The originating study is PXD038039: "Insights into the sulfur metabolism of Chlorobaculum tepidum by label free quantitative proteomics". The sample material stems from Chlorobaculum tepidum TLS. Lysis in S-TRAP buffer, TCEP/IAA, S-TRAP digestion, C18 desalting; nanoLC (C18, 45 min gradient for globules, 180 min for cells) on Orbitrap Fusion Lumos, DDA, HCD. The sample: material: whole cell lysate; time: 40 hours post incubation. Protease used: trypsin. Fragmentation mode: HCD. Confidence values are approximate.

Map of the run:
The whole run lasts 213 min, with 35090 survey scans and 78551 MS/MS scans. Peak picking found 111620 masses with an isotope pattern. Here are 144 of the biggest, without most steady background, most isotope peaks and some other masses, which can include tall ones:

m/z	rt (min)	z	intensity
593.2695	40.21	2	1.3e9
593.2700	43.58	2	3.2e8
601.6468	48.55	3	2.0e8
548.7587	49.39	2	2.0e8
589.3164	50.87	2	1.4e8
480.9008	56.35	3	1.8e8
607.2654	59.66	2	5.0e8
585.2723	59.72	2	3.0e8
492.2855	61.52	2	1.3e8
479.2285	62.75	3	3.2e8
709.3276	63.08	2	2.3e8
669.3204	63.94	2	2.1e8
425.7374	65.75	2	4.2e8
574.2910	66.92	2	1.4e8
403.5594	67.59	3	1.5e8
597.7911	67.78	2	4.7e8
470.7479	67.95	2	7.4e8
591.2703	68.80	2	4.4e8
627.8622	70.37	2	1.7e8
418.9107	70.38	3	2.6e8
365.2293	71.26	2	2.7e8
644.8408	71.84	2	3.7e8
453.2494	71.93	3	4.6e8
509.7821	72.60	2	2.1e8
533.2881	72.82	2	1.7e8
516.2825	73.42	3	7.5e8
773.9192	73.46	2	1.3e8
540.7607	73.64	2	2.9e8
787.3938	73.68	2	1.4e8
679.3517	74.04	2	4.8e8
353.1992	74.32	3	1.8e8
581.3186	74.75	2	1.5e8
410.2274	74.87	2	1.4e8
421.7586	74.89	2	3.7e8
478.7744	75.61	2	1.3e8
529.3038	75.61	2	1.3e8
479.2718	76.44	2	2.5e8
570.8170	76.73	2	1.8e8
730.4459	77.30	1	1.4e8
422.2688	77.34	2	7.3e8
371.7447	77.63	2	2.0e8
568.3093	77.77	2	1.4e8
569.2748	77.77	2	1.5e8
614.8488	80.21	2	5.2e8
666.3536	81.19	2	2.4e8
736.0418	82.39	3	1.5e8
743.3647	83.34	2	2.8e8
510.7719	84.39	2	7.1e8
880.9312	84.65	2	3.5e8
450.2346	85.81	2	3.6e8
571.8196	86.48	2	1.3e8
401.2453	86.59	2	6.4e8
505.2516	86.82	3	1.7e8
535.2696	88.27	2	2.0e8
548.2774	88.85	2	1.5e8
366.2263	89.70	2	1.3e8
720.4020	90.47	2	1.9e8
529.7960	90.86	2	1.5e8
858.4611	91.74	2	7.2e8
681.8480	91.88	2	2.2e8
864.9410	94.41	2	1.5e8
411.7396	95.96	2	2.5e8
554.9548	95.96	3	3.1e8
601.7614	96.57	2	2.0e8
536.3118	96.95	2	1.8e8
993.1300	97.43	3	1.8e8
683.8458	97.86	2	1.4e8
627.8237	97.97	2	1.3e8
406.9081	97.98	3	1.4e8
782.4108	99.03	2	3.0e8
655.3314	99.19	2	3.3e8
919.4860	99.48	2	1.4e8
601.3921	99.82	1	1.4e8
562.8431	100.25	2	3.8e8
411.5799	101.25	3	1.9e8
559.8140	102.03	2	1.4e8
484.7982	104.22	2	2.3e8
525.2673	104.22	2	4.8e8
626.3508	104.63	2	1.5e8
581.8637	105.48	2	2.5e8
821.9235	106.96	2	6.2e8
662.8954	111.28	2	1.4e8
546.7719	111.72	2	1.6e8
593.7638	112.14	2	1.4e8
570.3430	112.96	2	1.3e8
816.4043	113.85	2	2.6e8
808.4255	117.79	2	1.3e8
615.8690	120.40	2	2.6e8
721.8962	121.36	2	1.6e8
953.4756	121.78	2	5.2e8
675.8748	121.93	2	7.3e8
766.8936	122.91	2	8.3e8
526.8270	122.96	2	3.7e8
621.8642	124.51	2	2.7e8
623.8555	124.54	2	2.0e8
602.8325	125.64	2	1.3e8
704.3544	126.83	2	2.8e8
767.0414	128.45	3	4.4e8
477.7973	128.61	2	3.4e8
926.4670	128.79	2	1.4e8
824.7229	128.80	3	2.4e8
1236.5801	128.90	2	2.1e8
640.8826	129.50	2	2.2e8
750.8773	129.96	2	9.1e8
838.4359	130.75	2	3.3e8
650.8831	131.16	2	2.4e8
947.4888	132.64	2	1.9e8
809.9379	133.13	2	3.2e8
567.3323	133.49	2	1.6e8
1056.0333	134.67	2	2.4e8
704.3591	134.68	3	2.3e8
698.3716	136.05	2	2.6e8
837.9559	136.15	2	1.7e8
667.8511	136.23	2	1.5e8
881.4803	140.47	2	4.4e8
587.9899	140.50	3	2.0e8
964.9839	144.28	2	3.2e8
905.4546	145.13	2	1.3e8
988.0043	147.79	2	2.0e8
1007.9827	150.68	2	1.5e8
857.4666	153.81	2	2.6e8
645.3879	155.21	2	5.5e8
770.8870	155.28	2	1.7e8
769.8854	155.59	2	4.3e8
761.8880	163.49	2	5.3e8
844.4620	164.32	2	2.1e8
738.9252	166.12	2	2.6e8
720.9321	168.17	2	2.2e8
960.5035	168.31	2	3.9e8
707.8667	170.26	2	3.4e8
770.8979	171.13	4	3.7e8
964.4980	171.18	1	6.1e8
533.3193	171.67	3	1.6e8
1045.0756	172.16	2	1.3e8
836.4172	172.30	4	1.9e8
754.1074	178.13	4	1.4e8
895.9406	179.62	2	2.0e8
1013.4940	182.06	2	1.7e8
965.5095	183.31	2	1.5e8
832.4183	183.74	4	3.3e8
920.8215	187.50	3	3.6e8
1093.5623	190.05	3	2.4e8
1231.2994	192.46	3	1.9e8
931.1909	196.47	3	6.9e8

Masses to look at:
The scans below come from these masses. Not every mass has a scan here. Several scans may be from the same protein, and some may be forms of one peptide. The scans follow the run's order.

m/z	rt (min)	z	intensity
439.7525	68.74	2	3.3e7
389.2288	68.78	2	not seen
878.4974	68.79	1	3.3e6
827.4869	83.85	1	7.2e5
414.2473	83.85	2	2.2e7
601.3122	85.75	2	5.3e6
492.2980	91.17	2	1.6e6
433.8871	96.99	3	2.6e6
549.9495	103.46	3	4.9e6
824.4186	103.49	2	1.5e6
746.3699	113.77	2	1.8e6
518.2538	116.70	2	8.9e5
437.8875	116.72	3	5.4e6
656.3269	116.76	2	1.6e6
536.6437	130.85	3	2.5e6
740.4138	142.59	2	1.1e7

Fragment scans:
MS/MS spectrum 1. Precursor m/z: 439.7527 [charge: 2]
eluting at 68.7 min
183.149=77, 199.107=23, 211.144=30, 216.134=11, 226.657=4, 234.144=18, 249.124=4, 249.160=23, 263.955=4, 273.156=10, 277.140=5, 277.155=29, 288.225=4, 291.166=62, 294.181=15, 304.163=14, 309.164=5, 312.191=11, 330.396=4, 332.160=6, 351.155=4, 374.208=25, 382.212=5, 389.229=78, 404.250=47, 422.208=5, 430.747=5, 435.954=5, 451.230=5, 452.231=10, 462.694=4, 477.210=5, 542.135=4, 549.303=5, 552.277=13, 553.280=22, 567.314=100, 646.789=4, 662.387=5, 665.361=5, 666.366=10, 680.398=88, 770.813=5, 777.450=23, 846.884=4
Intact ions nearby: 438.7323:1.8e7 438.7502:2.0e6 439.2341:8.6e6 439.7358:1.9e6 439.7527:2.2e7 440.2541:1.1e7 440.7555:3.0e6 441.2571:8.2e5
Peak identities:
183.15  internal-PL-CO
199.11  b2
211.14  internal-PL
216.13  y2-H2O
234.14  y2
249.16  internal-LY-CO
273.16  y3-H2O
277.16  internal-LY
291.17  y3
294.18  b3-H2O
312.19  b3
374.21  internal-PLY
389.23  y7 2+
404.25  y4
430.75  precursor-H2O 2+
549.30  y5-H2O
567.31  y5
662.39  y6-H2O
680.40  y6
777.45  y7
Rank 1: TPLYIGSK 99%
From: Fructose-1,6-bisphosphatase class 1 (fbp, Q8KFG8)

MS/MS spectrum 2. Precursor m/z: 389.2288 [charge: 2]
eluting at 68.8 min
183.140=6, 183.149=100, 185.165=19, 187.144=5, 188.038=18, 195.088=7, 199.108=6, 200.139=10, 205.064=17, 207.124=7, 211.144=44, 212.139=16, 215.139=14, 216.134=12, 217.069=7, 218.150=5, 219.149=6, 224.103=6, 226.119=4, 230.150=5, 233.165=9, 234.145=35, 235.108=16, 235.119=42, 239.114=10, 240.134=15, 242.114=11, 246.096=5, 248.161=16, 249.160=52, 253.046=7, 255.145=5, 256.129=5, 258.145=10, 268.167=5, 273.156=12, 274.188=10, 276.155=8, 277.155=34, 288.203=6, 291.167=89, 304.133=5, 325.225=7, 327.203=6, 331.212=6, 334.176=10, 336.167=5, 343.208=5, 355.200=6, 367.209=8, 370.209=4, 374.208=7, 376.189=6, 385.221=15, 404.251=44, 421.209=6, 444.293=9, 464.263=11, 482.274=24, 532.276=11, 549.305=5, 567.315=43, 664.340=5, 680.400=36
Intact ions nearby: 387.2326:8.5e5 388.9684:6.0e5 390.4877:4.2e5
Relative to scan 1, the neutral mass is about 101.05 Da lighter. Recurring here: scan 1's y2, y3, y4, y5 and y6. Moved by the same mass: scan 1's b3 to 211.14 (b2 here).
Peak identities:
183.15  a2
211.14  b2
216.13  y2-H2O
234.15  y2
240.13  internal-IGS-H2O
249.16  internal-LY-CO
258.15  internal-IGS
273.16  y3-H2O
277.16  internal-LY
291.17  y3
334.18  internal-YIG
374.21  b3
404.25  y4
421.21  internal-YIGS
549.31  y5-H2O
567.32  y5
680.40  y6
Rank 1: PLYIGSK 98%
From: Fructose-1,6-bisphosphatase class 1 (fbp, Q8KFG8)

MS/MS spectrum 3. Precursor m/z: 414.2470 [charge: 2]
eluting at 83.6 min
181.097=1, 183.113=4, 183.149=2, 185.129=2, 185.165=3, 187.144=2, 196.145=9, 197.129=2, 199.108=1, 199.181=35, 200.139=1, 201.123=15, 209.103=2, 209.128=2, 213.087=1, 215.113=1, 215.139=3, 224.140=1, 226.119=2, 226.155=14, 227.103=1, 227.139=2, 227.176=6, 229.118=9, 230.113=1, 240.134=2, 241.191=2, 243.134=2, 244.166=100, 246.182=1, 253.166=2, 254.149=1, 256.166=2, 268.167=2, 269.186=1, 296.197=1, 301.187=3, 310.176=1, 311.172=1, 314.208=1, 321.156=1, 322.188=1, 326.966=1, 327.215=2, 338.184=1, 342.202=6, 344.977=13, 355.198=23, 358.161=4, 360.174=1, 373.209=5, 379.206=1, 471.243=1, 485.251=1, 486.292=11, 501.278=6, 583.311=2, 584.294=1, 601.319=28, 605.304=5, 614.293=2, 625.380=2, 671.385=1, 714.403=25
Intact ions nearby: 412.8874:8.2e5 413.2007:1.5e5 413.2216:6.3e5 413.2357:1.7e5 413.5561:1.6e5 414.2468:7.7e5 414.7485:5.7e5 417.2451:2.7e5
Peak identities:
199.11  internal-EP-CO
199.18  a2
201.12  internal-LD-CO
215.14  internal-IE-CO
226.16  y2-H2O
227.10  internal-EP
227.14  y2-NH3
227.18  b2
229.12  internal-LD
243.13  internal-IE
244.17  y2
314.21  a3
342.20  b3
355.20  y3-H2O
358.16  internal-DIE
373.21  y3
471.24  internal-LDIE
486.29  y4
583.31  y5-H2O
584.29  y5-NH3
601.32  y5
714.40  y6
Rank 1: ILDIEPK 99%
From: Fructose-1,6-bisphosphatase class 1 (fbp, Q8KFG8)

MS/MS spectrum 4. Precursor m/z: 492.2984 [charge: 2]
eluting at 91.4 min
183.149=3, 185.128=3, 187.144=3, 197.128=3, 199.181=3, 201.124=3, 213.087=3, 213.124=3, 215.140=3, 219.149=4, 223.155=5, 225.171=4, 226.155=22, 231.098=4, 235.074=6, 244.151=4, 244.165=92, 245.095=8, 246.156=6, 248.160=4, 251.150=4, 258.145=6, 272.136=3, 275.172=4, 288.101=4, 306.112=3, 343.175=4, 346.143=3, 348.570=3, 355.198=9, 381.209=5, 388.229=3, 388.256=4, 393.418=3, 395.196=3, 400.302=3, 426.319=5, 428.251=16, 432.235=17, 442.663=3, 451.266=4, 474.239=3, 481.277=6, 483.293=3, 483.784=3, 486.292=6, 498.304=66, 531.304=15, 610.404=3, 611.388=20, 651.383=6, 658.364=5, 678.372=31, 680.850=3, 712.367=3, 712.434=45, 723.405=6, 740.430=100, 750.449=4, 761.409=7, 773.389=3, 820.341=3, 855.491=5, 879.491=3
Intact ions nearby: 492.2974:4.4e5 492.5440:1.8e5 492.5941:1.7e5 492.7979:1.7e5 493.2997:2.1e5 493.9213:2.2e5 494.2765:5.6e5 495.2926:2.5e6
Compared with scan 3, this peptide measures about 156.10 Da heavier. The peaks in common include scan 3's y2 and y4. Moved by the same mass: scan 3's b3 to 498.30 (b4 here).
Peak identities:
226.16  y2-H2O
244.17  y2
355.20  y3-H2O
481.28  b4-NH3
483.29  precursor-H2O 2+
483.78  precursor-NH3 2+
486.29  y4
498.30  b4
611.39  b5
712.43  a6
723.41  b6-NH3
740.43  b6
Rank 1: RILDIEPK 90%
From: Fructose-1,6-bisphosphatase class 1 (fbp, Q8KFG8)
Probably co-isolated: ASM(ox)FVWAR, 2+, precursor 492.24. Ions: y2 246.16, b3 306.11, y3 432.24, y4 531.30, y5 678.37

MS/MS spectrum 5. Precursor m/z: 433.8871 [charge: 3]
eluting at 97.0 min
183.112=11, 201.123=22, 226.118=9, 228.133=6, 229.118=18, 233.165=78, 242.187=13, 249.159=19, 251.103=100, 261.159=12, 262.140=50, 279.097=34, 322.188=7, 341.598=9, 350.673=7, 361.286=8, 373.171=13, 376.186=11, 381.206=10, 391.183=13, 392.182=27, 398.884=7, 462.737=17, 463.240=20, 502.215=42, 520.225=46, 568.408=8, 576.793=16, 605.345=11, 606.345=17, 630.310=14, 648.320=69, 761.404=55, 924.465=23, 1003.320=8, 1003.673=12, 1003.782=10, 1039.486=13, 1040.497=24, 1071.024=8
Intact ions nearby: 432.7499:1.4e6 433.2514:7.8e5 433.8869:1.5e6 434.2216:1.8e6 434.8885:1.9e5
Peak identities:
201.12  internal-LD-CO
229.12  internal-LD
233.17  a2
242.19  internal-LK
251.10  internal-DY-CO
261.16  b2
262.14  y2
279.10  internal-DY
373.17  y3-H2O
376.19  b3
381.21  y6 2+
391.18  y3
392.18  internal-LDY
462.74  y7 2+
463.24  y7 2+ M+1
502.22  y4-H2O
520.23  y4
576.79  y9 2+
630.31  y5-H2O
648.32  y5
761.40  y6
924.47  y7
1039.49  y8
Rank 1: FLDYLKEEDK 99%
From: Fructose-1,6-bisphosphatase class 1 (fbp, Q8KFG8)

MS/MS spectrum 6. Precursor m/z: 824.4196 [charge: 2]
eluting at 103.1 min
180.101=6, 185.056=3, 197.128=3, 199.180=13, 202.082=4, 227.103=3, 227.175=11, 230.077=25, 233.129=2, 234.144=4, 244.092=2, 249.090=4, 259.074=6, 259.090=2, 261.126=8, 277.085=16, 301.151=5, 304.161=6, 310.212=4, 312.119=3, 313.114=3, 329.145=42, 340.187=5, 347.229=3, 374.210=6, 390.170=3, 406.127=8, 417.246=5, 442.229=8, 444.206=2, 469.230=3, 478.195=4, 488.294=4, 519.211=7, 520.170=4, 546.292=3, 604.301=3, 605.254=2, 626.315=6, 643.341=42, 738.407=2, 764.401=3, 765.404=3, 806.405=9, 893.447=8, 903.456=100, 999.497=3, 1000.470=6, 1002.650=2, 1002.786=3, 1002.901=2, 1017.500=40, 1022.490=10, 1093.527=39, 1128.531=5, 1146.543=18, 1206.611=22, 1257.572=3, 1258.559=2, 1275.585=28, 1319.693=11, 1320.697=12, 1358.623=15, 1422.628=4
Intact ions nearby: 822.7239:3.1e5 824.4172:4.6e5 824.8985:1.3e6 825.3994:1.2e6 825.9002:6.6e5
Peak identities:
202.08  a2
230.08  b2
301.15  a3
312.12  b3-NH3
329.15  b3
442.23  b4
488.29  y4
764.40  y6
893.45  y7
1022.49  y8
1093.53  y9
1206.61  y10
1319.69  y11
1320.70  y11 M+1
Rank 1: NDVLIAEEFEQGKR 99%
From: Fructose-1,6-bisphosphatase class 1 (fbp, Q8KFG8)
Probably co-isolated: ILM(ox)EENPYPELER, 2+, precursor 824.90. Ions: b2 227.18, y2 304.16, b3 374.21, y3 417.25, y4 546.29, y5 643.34, y6 806.41, y7 903.46, y8 1017.50, y9 1146.54, y10 1275.59, y11 1422.63

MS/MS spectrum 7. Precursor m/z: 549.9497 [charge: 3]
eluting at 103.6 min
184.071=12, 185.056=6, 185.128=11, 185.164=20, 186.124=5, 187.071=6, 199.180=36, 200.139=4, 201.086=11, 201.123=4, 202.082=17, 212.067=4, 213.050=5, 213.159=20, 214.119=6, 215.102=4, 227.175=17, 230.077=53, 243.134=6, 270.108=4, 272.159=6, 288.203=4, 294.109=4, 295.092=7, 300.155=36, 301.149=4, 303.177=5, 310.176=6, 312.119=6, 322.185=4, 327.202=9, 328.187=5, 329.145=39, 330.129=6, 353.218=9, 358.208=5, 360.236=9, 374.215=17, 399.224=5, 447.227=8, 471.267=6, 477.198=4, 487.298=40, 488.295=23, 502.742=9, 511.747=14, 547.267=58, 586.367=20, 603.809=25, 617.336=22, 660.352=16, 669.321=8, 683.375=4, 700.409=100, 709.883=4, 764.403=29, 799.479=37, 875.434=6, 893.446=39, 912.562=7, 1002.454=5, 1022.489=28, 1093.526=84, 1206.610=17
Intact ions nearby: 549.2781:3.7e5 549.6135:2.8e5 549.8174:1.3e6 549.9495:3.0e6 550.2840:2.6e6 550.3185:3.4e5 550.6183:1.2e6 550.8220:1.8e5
Same neutral mass as scan 6, in a different charge state. Shared peaks include that scan's b2, b3, y4, y6, y7, y8, y9 and y10.
Peak identities:
185.13  internal-IA
185.16  internal-VL-CO
186.12  internal-GK
199.18  internal-LI-CO
201.09  internal-AE
202.08  a2
212.07  b2-H2O
213.05  b2-NH3
213.16  internal-VL
215.10  internal-DV
227.18  internal-LI
230.08  b2
301.15  a3
312.12  b3-NH3
328.19  internal-DVL
329.15  b3
330.13  internal-AEE
360.24  y3
447.23  y7 2+
471.27  y4-NH3
477.20  internal-AEEF
488.30  y4
502.74  y8-H2O 2+
511.75  y8 2+
547.27  y9 2+
603.81  y10 2+
617.34  y5
660.35  y11 2+
709.88  y12 2+
764.40  y6
875.43  y7-H2O
893.45  y7
1022.49  y8
1093.53  y9
1206.61  y10
Rank 1: NDVLIAEEFEQGKR 99%
From: Fructose-1,6-bisphosphatase class 1 (fbp, Q8KFG8)

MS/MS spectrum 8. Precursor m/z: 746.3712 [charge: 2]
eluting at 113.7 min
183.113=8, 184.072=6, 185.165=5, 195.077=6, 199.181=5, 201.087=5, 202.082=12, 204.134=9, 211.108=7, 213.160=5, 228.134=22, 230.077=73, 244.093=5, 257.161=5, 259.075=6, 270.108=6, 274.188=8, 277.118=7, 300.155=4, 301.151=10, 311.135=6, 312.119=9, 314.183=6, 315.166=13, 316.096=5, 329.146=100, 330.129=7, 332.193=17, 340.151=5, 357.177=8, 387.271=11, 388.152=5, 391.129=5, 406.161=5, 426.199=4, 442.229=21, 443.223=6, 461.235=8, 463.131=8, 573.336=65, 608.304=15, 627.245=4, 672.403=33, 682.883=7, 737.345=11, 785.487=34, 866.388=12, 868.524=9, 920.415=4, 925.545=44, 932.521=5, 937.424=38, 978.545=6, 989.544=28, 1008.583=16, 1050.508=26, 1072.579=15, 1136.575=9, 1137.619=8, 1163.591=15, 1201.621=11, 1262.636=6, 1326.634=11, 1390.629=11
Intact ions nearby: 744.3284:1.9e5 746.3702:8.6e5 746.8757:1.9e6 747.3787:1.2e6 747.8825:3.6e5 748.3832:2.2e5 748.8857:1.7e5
Relative to scan 6, this peptide measures about 156.10 Da lighter. Recurring here: that scan's b2, b3 and b4. Moved by the same mass: that scan's y4 to 332.19 (y3 here), y6 to 608.30 (y5 here), y7 to 737.35 (y6 here), y8 to 866.39 (y7 here), y9 to 937.42 (y8 here).
Peak identities:
185.17  internal-VL-CO
201.09  internal-AE
202.08  a2
204.13  y2
213.16  internal-VL
230.08  b2
277.12  internal-EF
301.15  a3
311.14  b3-H2O
312.12  b3-NH3
314.18  y3-H2O
315.17  y3-NH3
329.15  b3
330.13  internal-AEE
332.19  y3
388.15  internal-EEF-H2O
406.16  internal-EEF
442.23  b4
443.22  y4-H2O
461.24  y4
608.30  y5
737.35  y6
866.39  y7
937.42  y8
1050.51  y9
1163.59  y10
Rank 1: NDVLIAEEFEQGK 99%
From: Fructose-1,6-bisphosphatase class 1 (fbp, Q8KFG8)
Probably co-isolated: LNEM(ox)GM(ox)LVGEIVR, 2+, precursor 746.88. Ions: b2 228.13, y2 274.19, b3 357.18, y3 387.27, y5 573.34, y6 672.40, y7 785.49, y8 932.52, y9 989.54, y10 1136.58

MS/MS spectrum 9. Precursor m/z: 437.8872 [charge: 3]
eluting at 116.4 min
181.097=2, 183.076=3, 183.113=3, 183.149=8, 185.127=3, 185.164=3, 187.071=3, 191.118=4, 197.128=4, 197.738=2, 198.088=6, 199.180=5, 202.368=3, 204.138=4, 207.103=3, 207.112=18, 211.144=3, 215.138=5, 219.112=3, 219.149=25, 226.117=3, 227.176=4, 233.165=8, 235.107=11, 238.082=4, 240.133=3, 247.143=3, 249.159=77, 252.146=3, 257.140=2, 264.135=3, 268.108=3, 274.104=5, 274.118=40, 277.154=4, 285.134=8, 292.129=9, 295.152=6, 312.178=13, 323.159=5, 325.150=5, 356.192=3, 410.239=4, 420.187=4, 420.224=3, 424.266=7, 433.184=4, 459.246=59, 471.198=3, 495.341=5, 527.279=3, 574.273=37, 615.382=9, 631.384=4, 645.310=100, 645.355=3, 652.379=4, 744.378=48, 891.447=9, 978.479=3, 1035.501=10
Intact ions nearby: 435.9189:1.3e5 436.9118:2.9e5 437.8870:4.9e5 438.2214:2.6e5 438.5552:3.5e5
Peak identities:
187.07  internal-AD
207.11  internal-SF-CO
219.15  internal-FV-CO
235.11  internal-SF
247.14  internal-FV
249.16  a2
257.14  internal-FH-CO
274.12  internal-GSF-H2O
277.15  b2
285.13  internal-FH
292.13  internal-GSF
295.15  y2-NH3
312.18  y2
323.16  y5 2+
459.25  y3
471.20  internal-ADFH
574.27  y4
645.31  y5
744.38  y6
891.45  y7
978.48  y8
1035.50  y9
Rank 1: YIGSFVADFHR 99%
From: Fructose-1,6-bisphosphatase class 1 (fbp, Q8KFG8)

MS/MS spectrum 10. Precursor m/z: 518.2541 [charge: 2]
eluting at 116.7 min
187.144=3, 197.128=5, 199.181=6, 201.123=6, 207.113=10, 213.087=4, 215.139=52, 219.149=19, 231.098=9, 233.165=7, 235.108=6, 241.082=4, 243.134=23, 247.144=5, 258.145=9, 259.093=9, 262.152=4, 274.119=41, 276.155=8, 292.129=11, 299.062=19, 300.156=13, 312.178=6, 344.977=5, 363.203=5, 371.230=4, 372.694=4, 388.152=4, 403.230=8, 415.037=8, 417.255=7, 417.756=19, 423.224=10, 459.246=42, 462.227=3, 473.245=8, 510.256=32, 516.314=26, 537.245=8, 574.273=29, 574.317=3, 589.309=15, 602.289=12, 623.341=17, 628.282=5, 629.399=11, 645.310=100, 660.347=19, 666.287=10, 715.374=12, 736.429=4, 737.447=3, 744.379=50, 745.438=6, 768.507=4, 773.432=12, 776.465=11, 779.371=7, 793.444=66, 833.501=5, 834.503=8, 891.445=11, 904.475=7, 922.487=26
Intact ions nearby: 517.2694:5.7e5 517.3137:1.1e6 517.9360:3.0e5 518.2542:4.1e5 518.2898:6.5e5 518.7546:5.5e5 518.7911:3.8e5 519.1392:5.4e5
Compared with scan 9, the neutral mass is about 276.15 Da lighter. The two peak together, so the shorter may have broken off the longer in the ion source. Recurring here: scan 9's y2, y3, y4, y5, y6 and y7.
Peak identities:
274.12  b3-H2O
292.13  b3
312.18  y2
372.69  y6 2+
459.25  y3
574.27  y4
628.28  y5-NH3
645.31  y5
744.38  y6
891.45  y7
Rank 1: GSFVADFHR 99%
From: Fructose-1,6-bisphosphatase class 1 (fbp, Q8KFG8)

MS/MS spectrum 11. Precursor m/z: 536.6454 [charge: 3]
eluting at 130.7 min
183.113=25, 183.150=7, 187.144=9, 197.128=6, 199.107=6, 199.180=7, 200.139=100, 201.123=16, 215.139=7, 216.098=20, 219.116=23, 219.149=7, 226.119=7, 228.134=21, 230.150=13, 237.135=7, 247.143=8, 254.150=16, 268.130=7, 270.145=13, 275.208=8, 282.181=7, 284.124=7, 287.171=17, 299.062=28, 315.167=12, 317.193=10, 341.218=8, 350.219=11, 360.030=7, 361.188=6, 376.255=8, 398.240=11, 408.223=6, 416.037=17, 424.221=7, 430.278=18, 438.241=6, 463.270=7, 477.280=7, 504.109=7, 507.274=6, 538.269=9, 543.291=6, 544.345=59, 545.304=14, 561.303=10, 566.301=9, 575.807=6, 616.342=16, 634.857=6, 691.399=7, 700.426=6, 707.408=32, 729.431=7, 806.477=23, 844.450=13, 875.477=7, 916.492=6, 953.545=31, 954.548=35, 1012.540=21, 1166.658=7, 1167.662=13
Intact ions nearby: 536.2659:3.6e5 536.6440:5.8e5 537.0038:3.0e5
Peak identities:
200.14  a2
216.10  internal-TGG
228.13  b2
270.15  internal-PAT
275.21  y2
315.17  internal-TGGV
341.22  b3
361.19  internal-GGVF
376.26  y3
398.24  internal-PATK
477.28  y8 2+
544.35  y5
707.41  y6
806.48  y7
953.55  y8
954.55  y8 M+1
1166.66  y11
Rank 1: NLLTGGVFVYPATKK 99%
From: Fructose-1,6-bisphosphatase class 1 (fbp, Q8KFG8)
Probably co-isolated: M(ox)VLVHPADIADIAAR, 3+, precursor 536.62. Ions: y3 317.19, y4 430.28, y5 545.30, y6 616.34, y8 844.45, y10 1012.54

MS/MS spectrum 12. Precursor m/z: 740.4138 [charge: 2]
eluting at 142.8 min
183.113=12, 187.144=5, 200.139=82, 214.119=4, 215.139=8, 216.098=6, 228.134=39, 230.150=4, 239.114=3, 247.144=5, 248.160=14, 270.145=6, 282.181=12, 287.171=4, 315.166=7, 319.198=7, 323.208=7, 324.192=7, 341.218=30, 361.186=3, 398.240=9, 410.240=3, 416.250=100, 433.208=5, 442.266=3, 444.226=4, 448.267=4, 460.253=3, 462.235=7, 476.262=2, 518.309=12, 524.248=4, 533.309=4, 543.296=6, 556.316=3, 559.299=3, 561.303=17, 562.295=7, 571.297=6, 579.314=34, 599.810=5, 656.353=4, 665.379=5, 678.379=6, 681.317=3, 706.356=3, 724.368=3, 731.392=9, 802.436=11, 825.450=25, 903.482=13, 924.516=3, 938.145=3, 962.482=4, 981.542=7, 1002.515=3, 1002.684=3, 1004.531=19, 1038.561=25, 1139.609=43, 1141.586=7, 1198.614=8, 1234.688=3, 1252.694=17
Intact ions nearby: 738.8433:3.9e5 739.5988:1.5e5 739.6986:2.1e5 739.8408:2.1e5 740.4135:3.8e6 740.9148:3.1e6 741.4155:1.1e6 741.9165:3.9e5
Relative to scan 11, the neutral mass is about 128.10 Da lighter. Recurring here: scan 11's b2 and b3. Moved by the same mass: scan 11's y3 to 248.16 (y2 here), y5 to 416.25 (y4 here), y6 to 579.31 (y5 here), y7 to 678.38 (y6 here), y8 to 825.45 (y7 here).
Peak identities:
187.14  internal-LT-CO
200.14  a2
214.12  internal-GGV
215.14  internal-LT
216.10  internal-TGG
228.13  b2
230.15  y2-H2O
247.14  internal-VF
248.16  y2
270.15  internal-PAT
315.17  internal-TGGV
319.20  y3
323.21  b3-H2O
324.19  b3-NH3
341.22  b3
361.19  internal-GGVF
398.24  y4-H2O
416.25  y4
433.21  internal-YPAT
442.27  b4
561.30  y5-H2O
579.31  y5
678.38  y6
825.45  y7
924.52  y8
981.54  y9
1038.56  y10
1139.61  y11
1234.69  y12-H2O
1252.69  y12
Rank 1: NLLTGGVFVYPATK 99%
From: Fructose-1,6-bisphosphatase class 1 (fbp, Q8KFG8)

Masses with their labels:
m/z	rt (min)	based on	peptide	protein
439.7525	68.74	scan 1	TPLYIGSK	fbp
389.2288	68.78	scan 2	PLYIGSK	fbp
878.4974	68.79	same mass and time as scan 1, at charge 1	TPLYIGSK	fbp
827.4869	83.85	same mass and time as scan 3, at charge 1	ILDIEPK	fbp
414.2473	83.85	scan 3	ILDIEPK	fbp
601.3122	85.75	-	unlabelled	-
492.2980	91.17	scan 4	RILDIEPK	fbp
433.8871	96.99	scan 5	FLDYLKEEDK	fbp
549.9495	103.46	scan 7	NDVLIAEEFEQGKR	fbp
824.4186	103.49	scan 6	NDVLIAEEFEQGKR	fbp
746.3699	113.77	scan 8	NDVLIAEEFEQGK	fbp
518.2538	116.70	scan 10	GSFVADFHR	fbp
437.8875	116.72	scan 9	YIGSFVADFHR	fbp
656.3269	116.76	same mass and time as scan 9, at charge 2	YIGSFVADFHR	fbp
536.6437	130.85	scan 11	NLLTGGVFVYPATKK	fbp
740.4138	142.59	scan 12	NLLTGGVFVYPATK	fbp

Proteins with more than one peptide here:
- Scans 1, 2, 3, 4, 5, 6, 7, 8, 9, 10, 11 and 12: 11 peptides of Fructose-1,6-bisphosphatase class 1 (fbp, Q8KFG8). These scans cover residues 223-232, 242-267, 299-306 and 312-333 of its 333 residues.